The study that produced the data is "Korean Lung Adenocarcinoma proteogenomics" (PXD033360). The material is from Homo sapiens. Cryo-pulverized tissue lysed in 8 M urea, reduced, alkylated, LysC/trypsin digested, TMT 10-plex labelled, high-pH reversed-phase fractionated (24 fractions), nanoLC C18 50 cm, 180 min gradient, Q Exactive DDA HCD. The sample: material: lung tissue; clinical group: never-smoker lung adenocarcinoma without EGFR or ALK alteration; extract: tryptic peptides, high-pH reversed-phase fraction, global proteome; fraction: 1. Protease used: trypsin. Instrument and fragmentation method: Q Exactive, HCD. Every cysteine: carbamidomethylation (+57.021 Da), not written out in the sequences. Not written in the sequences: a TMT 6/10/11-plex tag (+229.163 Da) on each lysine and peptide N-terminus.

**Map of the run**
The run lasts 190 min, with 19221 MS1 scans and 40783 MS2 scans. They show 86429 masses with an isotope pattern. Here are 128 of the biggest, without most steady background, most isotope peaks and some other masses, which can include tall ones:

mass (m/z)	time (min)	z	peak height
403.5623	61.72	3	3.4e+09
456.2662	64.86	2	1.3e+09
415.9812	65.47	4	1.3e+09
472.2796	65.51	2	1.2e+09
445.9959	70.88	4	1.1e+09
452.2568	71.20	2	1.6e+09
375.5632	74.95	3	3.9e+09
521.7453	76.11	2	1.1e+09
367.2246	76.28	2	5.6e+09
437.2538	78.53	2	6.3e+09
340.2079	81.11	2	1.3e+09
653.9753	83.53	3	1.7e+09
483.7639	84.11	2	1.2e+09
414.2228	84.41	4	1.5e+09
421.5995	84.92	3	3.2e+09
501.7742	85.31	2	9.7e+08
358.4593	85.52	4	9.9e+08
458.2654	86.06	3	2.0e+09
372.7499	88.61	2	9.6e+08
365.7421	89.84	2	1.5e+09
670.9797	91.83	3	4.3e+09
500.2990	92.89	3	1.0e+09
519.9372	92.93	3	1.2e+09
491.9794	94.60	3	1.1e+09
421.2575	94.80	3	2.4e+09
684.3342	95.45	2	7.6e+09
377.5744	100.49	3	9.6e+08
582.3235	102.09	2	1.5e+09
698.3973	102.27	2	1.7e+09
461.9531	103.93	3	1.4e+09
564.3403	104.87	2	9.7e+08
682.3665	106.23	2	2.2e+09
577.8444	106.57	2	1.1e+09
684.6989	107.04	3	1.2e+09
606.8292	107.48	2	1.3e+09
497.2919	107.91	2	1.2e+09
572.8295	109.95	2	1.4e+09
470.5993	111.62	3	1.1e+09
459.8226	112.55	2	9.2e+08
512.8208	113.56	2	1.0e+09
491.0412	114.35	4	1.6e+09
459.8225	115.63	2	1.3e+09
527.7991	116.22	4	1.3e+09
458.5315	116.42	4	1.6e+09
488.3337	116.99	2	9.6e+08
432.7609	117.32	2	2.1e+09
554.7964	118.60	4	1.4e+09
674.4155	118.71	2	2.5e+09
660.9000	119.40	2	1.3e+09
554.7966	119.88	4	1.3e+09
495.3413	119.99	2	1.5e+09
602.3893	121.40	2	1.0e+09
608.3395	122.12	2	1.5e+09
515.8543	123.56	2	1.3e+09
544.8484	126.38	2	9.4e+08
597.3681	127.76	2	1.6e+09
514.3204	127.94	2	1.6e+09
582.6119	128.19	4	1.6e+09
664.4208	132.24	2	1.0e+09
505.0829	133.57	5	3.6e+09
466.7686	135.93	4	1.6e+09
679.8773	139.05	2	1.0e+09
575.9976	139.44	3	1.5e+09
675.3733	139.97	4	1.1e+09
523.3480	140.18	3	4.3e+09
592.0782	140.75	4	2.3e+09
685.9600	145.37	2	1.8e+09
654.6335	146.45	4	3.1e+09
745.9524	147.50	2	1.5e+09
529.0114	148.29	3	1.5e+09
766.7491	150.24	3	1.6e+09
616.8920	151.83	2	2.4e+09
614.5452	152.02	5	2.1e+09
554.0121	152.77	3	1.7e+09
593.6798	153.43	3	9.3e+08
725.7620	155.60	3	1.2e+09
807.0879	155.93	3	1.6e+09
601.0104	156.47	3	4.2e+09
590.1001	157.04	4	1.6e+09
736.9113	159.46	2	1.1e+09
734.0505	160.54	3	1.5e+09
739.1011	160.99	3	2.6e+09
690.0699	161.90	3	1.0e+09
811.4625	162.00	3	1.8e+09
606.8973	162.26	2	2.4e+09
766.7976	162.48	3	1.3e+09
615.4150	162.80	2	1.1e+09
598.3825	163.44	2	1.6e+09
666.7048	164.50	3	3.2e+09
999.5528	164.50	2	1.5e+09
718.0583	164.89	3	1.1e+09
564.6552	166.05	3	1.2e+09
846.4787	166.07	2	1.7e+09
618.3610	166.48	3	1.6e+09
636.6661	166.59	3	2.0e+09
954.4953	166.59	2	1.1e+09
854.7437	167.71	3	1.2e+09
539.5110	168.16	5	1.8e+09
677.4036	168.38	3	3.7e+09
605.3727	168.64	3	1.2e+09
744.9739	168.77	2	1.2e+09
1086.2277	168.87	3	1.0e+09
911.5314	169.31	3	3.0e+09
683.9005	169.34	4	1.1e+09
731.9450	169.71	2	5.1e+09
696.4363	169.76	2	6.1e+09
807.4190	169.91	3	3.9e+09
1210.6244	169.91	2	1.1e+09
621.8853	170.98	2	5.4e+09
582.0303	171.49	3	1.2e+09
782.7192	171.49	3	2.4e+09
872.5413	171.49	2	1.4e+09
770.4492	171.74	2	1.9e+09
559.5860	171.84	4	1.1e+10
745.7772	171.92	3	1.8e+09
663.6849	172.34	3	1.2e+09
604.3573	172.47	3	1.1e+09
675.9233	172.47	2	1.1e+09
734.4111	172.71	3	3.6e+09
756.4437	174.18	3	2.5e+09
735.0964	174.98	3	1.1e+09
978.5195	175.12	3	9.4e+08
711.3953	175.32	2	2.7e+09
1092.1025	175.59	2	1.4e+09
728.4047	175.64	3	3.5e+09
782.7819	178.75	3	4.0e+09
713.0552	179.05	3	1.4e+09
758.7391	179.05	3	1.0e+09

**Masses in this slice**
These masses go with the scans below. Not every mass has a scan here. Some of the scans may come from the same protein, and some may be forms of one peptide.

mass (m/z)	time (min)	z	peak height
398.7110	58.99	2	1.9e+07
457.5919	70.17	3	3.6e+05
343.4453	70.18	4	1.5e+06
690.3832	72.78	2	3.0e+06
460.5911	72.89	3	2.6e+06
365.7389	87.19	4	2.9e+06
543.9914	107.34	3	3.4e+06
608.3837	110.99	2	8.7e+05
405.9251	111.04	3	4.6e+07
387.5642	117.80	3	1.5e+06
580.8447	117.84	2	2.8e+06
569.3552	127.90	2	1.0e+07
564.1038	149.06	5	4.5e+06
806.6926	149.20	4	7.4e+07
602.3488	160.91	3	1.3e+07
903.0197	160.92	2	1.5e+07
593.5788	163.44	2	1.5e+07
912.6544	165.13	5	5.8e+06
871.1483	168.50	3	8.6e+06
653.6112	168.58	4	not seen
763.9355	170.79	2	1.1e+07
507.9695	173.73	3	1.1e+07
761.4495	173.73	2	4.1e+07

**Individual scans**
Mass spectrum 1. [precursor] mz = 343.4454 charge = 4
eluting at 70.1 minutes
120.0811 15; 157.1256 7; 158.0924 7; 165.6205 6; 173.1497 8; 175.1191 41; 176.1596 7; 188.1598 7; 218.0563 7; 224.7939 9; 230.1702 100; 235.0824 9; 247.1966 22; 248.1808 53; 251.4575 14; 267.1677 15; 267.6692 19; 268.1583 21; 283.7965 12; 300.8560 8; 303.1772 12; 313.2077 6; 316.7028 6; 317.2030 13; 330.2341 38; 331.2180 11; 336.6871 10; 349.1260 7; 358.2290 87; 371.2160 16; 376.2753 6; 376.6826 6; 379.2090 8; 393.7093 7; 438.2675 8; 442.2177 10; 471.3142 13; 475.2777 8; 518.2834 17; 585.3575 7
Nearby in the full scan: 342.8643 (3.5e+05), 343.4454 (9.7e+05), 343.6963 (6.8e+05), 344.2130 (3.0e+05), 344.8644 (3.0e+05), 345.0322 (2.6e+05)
Likeliest peptide: QLNNHFGRR
Assignment confidence: confident
Also possible: n/a
Protein: E3 ubiquitin-protein ligase UBR5 (UBR5, O95071)
Fragment annotation:
y1	175.12
y2	331.22
y4++	268.16
y5++	336.69
y5+++	224.79
y6++	393.71
b1	358.23
b2	471.31
b3	585.36
y1-NH3	158.09
y2-H2O	313.21
y3-NH3	371.22
y4-NH3	518.28
y7-NH3++	442.22
a1	330.23
Imm-F	120.08
intact tag	230.17

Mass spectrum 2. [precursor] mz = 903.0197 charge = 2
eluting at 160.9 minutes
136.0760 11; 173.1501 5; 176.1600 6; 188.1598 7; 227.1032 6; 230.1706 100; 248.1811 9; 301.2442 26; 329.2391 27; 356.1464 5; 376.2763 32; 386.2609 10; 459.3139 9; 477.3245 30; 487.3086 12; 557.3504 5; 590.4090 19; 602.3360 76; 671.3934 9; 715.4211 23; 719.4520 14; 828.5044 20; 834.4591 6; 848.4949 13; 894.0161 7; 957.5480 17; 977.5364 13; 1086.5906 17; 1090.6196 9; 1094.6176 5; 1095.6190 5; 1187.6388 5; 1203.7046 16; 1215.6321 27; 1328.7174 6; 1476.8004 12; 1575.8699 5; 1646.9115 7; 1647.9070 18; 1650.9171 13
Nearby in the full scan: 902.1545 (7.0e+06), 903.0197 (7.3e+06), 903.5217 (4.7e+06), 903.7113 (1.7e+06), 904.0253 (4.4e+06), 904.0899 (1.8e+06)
Likeliest peptide: VGTDLLEEEITK
Assignment confidence: confident
Also possible: n/a
Protein: Elongation factor 1-delta (EEF1D, P29692)
Fragment annotation:
y1	376.28
y2	477.32
y3	590.41
y4	719.45
y5	848.49
y6	977.54
y7	1090.62
y8	1203.70
y11	1476.80
b1	329.24
b2	386.26
b3	487.31
b4	602.34
b5	715.42
b6	828.50
b7	957.55
b8	1086.59
b9	1215.63
b10	1328.72
a1	301.24
a3	459.31
a9	1187.64
precursor-H2O++	894.02
intact tag	230.17

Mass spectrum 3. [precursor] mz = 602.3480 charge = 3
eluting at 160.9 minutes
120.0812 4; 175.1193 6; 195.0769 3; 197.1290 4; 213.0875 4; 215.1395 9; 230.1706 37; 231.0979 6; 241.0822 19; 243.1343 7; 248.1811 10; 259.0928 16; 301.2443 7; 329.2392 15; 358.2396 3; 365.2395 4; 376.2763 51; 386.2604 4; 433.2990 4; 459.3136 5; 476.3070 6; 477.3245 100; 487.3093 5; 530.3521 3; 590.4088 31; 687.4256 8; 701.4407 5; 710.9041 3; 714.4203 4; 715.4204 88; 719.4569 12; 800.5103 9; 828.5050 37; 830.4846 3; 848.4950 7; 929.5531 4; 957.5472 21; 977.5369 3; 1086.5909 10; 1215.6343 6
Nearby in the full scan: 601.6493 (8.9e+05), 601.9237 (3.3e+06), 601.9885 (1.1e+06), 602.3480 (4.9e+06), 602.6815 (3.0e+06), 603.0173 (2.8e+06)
Same neutral mass as scan 2, at another charge and at about the same time. Recurring here: that scan's b8, b9, y1, y2, y3, y4, y5 and y6.
Likeliest peptide: VGTDLLEEEITK
Assignment confidence: confident
Also possible: n/a
Protein: Elongation factor 1-delta (EEF1D, P29692)
Fragment annotation:
y1	376.28
y2	477.32
y3	590.41
y4	719.46
y5	848.50
y6	977.54
b1	329.24
b2	386.26
b3	487.31
b5	715.42
b6	828.51
b7	957.55
b8	1086.59
b9	1215.63
y4-H2O	701.44
y5-H2O	830.48
a1	301.24
a3	459.31
a5	687.43
a6	800.51
a7	929.55
IT-H2O internal	197.13
IT internal	215.14
EE-CO internal	231.10
EE-H2O internal	241.08
LE internal	243.13
EE internal	259.09
intact tag	230.17

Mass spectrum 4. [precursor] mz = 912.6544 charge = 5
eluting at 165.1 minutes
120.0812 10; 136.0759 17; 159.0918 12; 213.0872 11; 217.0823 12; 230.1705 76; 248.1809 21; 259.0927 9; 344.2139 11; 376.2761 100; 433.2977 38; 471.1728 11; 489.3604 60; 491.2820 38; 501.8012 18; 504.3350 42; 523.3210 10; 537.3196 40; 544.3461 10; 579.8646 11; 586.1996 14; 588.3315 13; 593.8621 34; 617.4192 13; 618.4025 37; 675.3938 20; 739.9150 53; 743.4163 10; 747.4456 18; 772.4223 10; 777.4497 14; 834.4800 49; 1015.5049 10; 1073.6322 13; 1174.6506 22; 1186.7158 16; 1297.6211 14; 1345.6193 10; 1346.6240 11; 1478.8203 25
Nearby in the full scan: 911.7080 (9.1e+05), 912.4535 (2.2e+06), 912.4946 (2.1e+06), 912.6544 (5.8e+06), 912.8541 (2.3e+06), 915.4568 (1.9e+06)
Likeliest peptide: RFEIINAIYEPTEEECEWKPDEEDEISEELK via the M+2 peak
Assignment confidence: probable
Also possible: n/a
Protein: Nucleosome assembly protein 1-like 1 (NAP1L1, P55209)
Fragment annotation:
y1	376.28
y2	489.36
y3	618.40
y4	747.45
y5	834.48
b6++	501.80
b7	1073.63
b7++	537.32
b8	1186.72
b8++	593.86
b9++	675.39
b10	1478.82
b10++	739.92
PD internal	213.09
SE internal	217.08
EE internal	259.09
PDEE internal	471.17
WK internal	544.35
PDEED internal	586.20
Imm-F	120.08
Imm-Y	136.08
Imm-W	159.09
intact tag	230.17

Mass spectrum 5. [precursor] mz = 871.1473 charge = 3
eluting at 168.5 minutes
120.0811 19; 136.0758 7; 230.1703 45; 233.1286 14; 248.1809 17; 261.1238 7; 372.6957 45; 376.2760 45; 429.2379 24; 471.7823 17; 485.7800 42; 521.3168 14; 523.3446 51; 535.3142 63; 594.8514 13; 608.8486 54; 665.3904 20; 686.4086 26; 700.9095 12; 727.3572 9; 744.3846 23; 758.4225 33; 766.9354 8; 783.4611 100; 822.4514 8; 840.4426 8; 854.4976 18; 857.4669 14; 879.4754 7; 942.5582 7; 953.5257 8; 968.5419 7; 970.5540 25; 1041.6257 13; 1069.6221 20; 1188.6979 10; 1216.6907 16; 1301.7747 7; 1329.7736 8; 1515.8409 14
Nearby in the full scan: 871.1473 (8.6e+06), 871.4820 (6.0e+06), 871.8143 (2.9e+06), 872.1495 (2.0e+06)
Likeliest peptide: ERNDLIVFLADQNAPYFK
Assignment confidence: confident
Also possible: n/a
Protein: T-cell immunomodulatory protein (ITFG1, Q8TB96)
Fragment annotation:
y1	376.28
y2	523.34
y3	686.41
y4	783.46
y5	854.50
y6	968.54
b4	744.38
b4++	372.70
b5	857.47
b5++	429.24
b6	970.55
b6++	485.78
b7	1069.62
b7++	535.31
b8	1216.69
b8++	608.85
b9	1329.77
b9++	665.39
b10++	700.91
b11	1515.84
b11++	758.42
b12++	822.45
b13++	879.48
b4-NH3	727.36
b5-NH3	840.44
b6-NH3	953.53
a6	942.56
a7	1041.63
a8	1188.70
a9	1301.77
PY-CO internal	233.13
PY internal	261.12
Imm-F	120.08
Imm-Y	136.08
intact tag	230.17

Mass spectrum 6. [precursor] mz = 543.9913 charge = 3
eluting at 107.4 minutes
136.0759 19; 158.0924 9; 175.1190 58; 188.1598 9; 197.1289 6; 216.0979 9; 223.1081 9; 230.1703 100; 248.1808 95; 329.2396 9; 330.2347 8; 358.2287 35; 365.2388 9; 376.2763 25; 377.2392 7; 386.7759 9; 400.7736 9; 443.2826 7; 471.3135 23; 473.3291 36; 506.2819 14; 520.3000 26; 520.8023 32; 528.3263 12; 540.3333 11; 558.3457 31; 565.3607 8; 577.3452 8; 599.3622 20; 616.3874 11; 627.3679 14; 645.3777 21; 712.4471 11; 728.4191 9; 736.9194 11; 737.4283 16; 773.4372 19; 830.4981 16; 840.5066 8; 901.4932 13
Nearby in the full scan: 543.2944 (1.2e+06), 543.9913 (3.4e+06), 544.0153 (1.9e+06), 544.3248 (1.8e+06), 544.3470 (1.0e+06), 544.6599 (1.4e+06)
Likeliest peptide: QLSSQQLATLRR
Assignment confidence: confident
Also possible: n/a
Protein: Neurobeachin-like protein 1 (NBEAL1, Q6ZS30)
Fragment annotation:
y1	175.12
y5	616.39
y6++	365.24
b1	358.23
b2	471.31
b3	558.35
b4	645.38
b5	773.44
b6	901.49
y1-NH3	158.09
y4-NH3	528.33
y5-NH3	599.36
y6-NH3	712.45
y7-NH3	840.51
b3-H2O	540.33
b4-H2O	627.37
a1	330.23
SQ internal	216.10
intact tag	230.17

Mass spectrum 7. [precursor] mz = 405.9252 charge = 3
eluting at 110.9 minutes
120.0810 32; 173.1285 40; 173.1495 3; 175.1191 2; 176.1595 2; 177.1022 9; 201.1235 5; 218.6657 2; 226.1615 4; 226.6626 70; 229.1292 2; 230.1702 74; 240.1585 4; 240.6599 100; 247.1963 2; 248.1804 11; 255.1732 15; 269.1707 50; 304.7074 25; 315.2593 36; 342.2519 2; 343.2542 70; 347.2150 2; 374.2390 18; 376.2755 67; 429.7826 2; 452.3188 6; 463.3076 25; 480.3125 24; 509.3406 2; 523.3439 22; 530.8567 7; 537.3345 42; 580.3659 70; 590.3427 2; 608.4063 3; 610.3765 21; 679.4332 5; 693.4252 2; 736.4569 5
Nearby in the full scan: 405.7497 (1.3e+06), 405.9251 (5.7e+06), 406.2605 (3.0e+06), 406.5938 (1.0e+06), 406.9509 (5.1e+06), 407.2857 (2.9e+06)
Likeliest peptide: IHGVGFK
Assignment confidence: confident
Also possible: n/a
Protein: Large ribosomal subunit protein eL31 (RPL31, P62899)
Fragment annotation:
y1	376.28
y2	523.34
y3	580.37
y4	679.43
y5	736.46
b1	343.25
b2	480.31
b2++	240.66
b3	537.33
b3++	269.17
b5	693.43
b5++	347.22
a1	315.26
a2	452.32
a3	509.34
Imm-F	120.08
intact tag	230.17

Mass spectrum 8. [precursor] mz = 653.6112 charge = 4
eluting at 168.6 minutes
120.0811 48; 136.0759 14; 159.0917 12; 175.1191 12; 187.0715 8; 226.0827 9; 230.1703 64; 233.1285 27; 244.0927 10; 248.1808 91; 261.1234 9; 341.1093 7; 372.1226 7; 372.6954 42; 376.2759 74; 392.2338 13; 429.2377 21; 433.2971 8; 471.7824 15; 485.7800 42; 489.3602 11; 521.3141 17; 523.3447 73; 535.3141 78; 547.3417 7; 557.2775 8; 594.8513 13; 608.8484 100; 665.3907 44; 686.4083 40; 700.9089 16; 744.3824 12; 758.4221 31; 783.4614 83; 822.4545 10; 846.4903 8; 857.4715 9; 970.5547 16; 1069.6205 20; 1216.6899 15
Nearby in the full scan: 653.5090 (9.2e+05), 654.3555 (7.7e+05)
The same neutral mass as scan 5, at another charge and at about the same time. Shared peaks include scan 5's b9++, b10++, b11++, b12++, y1, y2, y3 and y4.
Likeliest peptide: ERNDLIVFLADQNAPYFK
Assignment confidence: confident
Also possible: n/a
Protein: T-cell immunomodulatory protein (ITFG1, Q8TB96)
Fragment annotation:
y1	376.28
y2	523.34
y3	686.41
y4	783.46
y4++	392.23
b4	744.38
b4++	372.70
b5	857.47
b5++	429.24
b6	970.55
b6++	485.78
b7	1069.62
b7++	535.31
b8	1216.69
b8++	608.85
b9++	665.39
b10++	700.91
b11++	758.42
b12++	822.45
AD internal	187.07
PY-CO internal	233.13
DQ internal	244.09
PY internal	261.12
Imm-F	120.08
Imm-Y	136.08
intact tag	230.17

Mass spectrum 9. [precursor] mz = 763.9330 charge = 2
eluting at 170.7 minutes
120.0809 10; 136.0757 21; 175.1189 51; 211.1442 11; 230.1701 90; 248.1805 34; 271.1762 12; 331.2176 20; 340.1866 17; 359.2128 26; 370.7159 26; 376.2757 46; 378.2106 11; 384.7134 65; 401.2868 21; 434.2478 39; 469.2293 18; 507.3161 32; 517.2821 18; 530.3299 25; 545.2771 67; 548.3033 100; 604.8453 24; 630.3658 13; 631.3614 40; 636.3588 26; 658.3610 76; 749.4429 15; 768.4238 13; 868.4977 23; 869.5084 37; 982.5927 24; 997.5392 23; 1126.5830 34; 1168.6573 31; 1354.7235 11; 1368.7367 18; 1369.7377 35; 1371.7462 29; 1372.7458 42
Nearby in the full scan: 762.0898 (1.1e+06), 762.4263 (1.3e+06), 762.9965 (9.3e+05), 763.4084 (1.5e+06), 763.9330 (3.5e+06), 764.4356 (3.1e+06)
Likeliest peptide: EGELPLEELLR
Assignment confidence: confident
Also possible: n/a
Protein: Helicase SRCAP (SRCAP, Q6ZRS2)
Fragment annotation:
y1	175.12
y3	401.29
y4	530.33
y7	869.51
y8	982.59
y10	1168.66
b1	359.21
b3	545.28
b4	658.36
b6	868.50
b7	997.54
b8	1126.58
y2-NH3	271.18
a1	331.22
a3	517.28
a4	630.37
ELP internal	340.19
PLEE internal	469.23
intact tag	230.17

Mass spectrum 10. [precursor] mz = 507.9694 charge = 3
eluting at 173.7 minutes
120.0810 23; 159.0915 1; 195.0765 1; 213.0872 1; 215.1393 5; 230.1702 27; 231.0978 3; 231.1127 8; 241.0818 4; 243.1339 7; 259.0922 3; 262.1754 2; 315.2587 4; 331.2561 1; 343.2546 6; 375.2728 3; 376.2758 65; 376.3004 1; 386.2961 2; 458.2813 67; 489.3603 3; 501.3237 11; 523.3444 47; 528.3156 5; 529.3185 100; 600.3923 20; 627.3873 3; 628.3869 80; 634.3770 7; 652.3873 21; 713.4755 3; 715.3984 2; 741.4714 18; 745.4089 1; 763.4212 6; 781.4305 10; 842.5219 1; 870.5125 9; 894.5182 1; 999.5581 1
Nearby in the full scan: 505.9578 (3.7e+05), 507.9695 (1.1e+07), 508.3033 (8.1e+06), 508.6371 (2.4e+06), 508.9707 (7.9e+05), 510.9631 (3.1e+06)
Likeliest peptide: LDAVLEEFK
Assignment confidence: confident
Also possible: n/a
Protein: Metal transporter CNNM3 (CNNM3, Q8NE01)
Fragment annotation:
y1	376.28
y2	523.34
y2++	262.18
y3	652.39
y4	781.43
y5	894.52
b1	343.25
b2	458.28
b3	529.32
b4	628.39
b5	741.47
b6	870.51
b7	999.56
y3-H2O	634.38
y4-H2O	763.42
a1	315.26
a3	501.32
a4	600.39
a5	713.48
a6	842.52
LE-CO internal	215.14
EE-CO internal	231.10
EE-H2O internal	241.08
LE internal	243.13
EE internal	259.09
Imm-F	120.08
intact tag	230.17

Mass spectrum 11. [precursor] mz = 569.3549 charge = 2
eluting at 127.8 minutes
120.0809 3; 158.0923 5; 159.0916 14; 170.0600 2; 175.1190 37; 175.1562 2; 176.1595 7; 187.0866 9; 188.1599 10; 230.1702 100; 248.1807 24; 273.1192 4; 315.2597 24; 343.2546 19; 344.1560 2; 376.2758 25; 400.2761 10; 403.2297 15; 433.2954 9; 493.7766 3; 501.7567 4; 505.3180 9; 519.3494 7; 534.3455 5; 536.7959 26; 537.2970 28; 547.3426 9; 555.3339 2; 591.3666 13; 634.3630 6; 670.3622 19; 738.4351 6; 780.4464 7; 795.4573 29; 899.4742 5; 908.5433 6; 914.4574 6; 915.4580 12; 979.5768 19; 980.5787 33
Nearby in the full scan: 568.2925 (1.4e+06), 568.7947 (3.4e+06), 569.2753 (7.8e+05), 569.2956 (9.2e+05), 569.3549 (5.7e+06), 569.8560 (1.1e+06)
Likeliest peptide: IGFGTGK
Assignment confidence: confident
Also possible: n/a
Protein: Synaptotagmin-like protein 2 (SYTL2, Q9HCH5)
Fragment annotation:
y1	376.28
y2	433.30
y3	534.35
y4	591.37
y5	738.44
y6	795.46
b1	343.25
b2	400.28
b3	547.34
a1	315.26
a3	519.35
Imm-F	120.08
intact tag	230.17

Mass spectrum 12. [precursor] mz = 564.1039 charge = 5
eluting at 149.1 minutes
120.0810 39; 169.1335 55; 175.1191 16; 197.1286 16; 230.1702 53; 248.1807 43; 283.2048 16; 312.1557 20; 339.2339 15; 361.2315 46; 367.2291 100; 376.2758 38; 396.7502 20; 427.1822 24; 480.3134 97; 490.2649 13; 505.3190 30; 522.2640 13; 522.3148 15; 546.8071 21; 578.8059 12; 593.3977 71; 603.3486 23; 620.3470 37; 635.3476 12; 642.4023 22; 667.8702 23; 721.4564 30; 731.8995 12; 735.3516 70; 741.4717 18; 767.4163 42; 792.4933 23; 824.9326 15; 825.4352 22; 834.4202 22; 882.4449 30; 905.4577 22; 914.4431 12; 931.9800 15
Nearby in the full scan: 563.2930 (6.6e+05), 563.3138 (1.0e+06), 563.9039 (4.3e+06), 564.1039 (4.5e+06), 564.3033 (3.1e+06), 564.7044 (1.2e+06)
Likeliest peptide: HLLQAPVDDAQEILHSRFPM(ox)PR via the M+1 peak
Assignment confidence: probable
Also possible: HLLQAPVDDAQEILHSRFP(ox)MPR via the M+1 peak, unlikely; HLLQAPVDDAQEILHSRFPMP(ox)R via the M+1 peak, unlikely
Protein: Protein transport protein Sec23A (SEC23A, Q15436)
Fragment annotation (top candidate):
y1	175.12
y8++	522.26
y9++	578.81
y10++	635.35
y15++	914.44
b1	367.23
b2	480.31
b3	593.40
b4	721.46
b4++	361.23
b5	792.49
b5++	396.75
b18+++	767.42
y8-CH4SO++	490.26
y9-CH4SO++	546.81
y10-CH4SO++	603.35
y15-CH4SO++	882.44
a1	339.23
PV-CO internal	169.13
PV internal	197.13
PVD internal	312.16
PVDD internal	427.18
Imm-F	120.08
intact tag	230.17

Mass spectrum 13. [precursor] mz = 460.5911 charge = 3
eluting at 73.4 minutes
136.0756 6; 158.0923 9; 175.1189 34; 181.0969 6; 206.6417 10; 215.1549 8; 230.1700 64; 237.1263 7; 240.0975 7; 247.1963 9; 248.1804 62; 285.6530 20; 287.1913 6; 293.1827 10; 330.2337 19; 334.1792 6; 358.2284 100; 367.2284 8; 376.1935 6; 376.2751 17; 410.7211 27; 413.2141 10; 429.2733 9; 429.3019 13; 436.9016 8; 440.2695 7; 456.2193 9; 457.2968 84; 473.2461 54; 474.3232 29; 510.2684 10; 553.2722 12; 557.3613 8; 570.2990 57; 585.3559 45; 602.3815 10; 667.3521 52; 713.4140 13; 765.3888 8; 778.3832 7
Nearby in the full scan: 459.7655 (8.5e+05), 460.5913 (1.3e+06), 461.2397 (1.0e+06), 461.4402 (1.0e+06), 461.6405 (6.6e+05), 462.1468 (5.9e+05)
Likeliest peptide: QVQQPPPSNR
Assignment confidence: confident
Also possible: n/a
Protein: Protein transport protein Sec23A (SEC23A, Q15436)
Fragment annotation:
y1	175.12
y3	376.19
y4	473.25
y4++	237.13
y5	570.30
y5++	285.65
y6	667.35
y6++	334.18
b1	358.23
b2	457.30
b3	585.36
b4	713.41
y1-NH3	158.09
y4-NH3	456.22
y5-NH3	553.27
y7-NH3	778.38
b2-NH3	440.27
a1	330.23
a2	429.30
a3	557.36
intact tag	230.17

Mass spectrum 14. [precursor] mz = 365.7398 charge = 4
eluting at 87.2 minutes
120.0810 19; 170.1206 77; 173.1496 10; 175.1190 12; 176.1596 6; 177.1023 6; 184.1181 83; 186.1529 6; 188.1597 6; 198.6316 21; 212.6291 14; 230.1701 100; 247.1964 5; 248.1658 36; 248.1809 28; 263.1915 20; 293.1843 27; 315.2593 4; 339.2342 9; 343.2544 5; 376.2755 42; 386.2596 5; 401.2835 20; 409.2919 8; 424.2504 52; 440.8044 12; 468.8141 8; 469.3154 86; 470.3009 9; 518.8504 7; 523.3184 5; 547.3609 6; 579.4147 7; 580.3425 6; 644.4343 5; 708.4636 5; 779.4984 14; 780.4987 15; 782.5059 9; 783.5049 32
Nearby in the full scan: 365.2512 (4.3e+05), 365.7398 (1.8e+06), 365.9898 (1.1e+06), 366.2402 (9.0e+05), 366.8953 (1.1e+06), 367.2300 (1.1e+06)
Likeliest peptide: HGVGFKK
Assignment confidence: confident
Also possible: n/a
Protein: Large ribosomal subunit protein eL31 (RPL31, P62899)
Fragment annotation:
y1	376.28
y3++	440.80
y4++	469.32
y5++	518.85
y6++	547.36
b1++	184.12
b2	424.25
b2++	212.63
b3	523.32
b4	580.34
a1	339.23
Imm-F	120.08
intact tag	230.17

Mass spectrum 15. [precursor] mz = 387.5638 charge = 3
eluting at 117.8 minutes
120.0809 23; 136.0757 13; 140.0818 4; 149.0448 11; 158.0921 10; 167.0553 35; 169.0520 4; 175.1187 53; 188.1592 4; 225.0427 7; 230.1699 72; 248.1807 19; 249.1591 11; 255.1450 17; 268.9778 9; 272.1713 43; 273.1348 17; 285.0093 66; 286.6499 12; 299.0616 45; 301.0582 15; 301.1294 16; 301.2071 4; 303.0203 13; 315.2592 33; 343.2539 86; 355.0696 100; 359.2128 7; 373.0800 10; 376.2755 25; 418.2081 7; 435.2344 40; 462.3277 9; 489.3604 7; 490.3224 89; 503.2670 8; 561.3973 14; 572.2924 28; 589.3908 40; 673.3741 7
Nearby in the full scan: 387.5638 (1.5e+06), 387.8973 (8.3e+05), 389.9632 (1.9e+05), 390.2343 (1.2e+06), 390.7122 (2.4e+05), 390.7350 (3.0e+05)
Likeliest peptide: IFVHYPR
Assignment confidence: confident
Also possible: n/a
Protein: Evolutionarily conserved signaling intermediate in Toll pathway, mitochondrial (ECSIT, Q9BQ95)
Fragment annotation:
y1	175.12
y2	272.17
y3	435.23
y4	572.29
y4++	286.65
b1	343.25
b2	490.32
b3	589.39
y1-NH3	158.09
y2-NH3	255.15
y3-NH3	418.21
a1	315.26
a2	462.33
a3	561.40
HY-CO internal	273.13
HY internal	301.13
Imm-F	120.08
Imm-Y	136.08
intact tag	230.17

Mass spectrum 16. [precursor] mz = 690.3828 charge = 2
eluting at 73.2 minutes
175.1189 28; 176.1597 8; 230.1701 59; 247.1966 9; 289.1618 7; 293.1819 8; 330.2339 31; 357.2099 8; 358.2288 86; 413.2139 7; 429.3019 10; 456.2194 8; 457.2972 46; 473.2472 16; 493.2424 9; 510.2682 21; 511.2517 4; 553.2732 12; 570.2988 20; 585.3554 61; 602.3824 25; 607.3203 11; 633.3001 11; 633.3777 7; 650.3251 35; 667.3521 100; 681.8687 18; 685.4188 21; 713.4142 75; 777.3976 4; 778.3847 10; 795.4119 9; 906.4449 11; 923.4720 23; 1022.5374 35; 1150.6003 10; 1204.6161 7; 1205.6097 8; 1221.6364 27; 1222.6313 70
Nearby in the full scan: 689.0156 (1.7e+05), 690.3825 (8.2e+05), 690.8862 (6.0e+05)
The same neutral mass as scan 13, at another charge and at about the same time. Recurring here: that scan's b1, b2, b3, b4, y1, y4, y5 and y6.
Likeliest peptide: QVQQPPPSNR
Assignment confidence: confident
Also possible: n/a
Protein: Protein transport protein Sec23A (SEC23A, Q15436)
Fragment annotation:
y1	175.12
y2	289.16
y4	473.25
y5	570.30
y6	667.35
y7	795.41
y8	923.47
y9	1022.54
b1	358.23
b2	457.30
b3	585.36
b4	713.41
y4-NH3	456.22
y5-NH3	553.27
y6-NH3	650.33
y7-H2O	777.40
y7-NH3	778.38
y8-NH3	906.44
a1	330.23
a2	429.30
a4	685.42
precursor-NH3++	681.87
PPPSN internal	493.24
intact tag	230.17

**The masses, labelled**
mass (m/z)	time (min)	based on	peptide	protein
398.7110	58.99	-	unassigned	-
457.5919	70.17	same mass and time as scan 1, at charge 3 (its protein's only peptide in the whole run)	QLNNHFGRR	UBR5 (rests on one peptide)
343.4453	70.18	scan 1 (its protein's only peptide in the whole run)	QLNNHFGRR	UBR5 (rests on one peptide)
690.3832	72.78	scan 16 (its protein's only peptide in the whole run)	QVQQPPPSNR	SEC23A (rests on one peptide)
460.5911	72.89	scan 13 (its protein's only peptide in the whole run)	QVQQPPPSNR	SEC23A (rests on one peptide)
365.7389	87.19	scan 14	HGVGFKK	RPL31
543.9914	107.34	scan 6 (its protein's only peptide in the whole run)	QLSSQQLATLRR	NBEAL1 (rests on one peptide)
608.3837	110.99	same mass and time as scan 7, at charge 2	IHGVGFK	RPL31
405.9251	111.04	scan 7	IHGVGFK	RPL31
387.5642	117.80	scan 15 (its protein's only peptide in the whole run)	IFVHYPR	ECSIT (rests on one peptide)
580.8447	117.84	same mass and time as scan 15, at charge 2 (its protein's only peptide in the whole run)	IFVHYPR	ECSIT (rests on one peptide)
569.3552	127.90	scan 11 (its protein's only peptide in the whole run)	IGFGTGK	SYTL2 (rests on one peptide)
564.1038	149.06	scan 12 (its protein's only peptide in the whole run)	HLLQAPVDDAQEILHSRFPM(ox)PR via the M+1 peak (site uncertain)	SEC23A (rests on one peptide)
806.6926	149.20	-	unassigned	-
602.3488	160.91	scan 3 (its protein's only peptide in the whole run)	VGTDLLEEEITK	EEF1D (rests on one peptide)
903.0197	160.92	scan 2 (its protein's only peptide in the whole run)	VGTDLLEEEITK	EEF1D (rests on one peptide)
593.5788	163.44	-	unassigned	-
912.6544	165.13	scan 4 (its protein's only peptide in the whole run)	RFEIINAIYEPTEEECEWKPDEEDEISEELK via the M+2 peak	NAP1L1 (rests on one peptide)
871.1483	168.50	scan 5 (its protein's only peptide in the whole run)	ERNDLIVFLADQNAPYFK	ITFG1 (rests on one peptide)
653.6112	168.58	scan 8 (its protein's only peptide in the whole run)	ERNDLIVFLADQNAPYFK	ITFG1 (rests on one peptide)
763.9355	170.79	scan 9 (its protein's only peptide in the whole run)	EGELPLEELLR	SRCAP (rests on one peptide)
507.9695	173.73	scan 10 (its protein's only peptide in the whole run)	LDAVLEEFK	CNNM3 (rests on one peptide)
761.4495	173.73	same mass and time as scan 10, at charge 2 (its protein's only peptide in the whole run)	LDAVLEEFK	CNNM3 (rests on one peptide)

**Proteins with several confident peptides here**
- Scans 7 and 14: 2 peptides of Large ribosomal subunit protein eL31 (RPL31, P62899). These scans cover residues 33-40 of its 125 residues.
- Scans 12, 13 and 16: 2 peptides of Protein transport protein Sec23A (SEC23A, Q15436). These scans cover residues 219-228 and 683-704 of its 765 residues.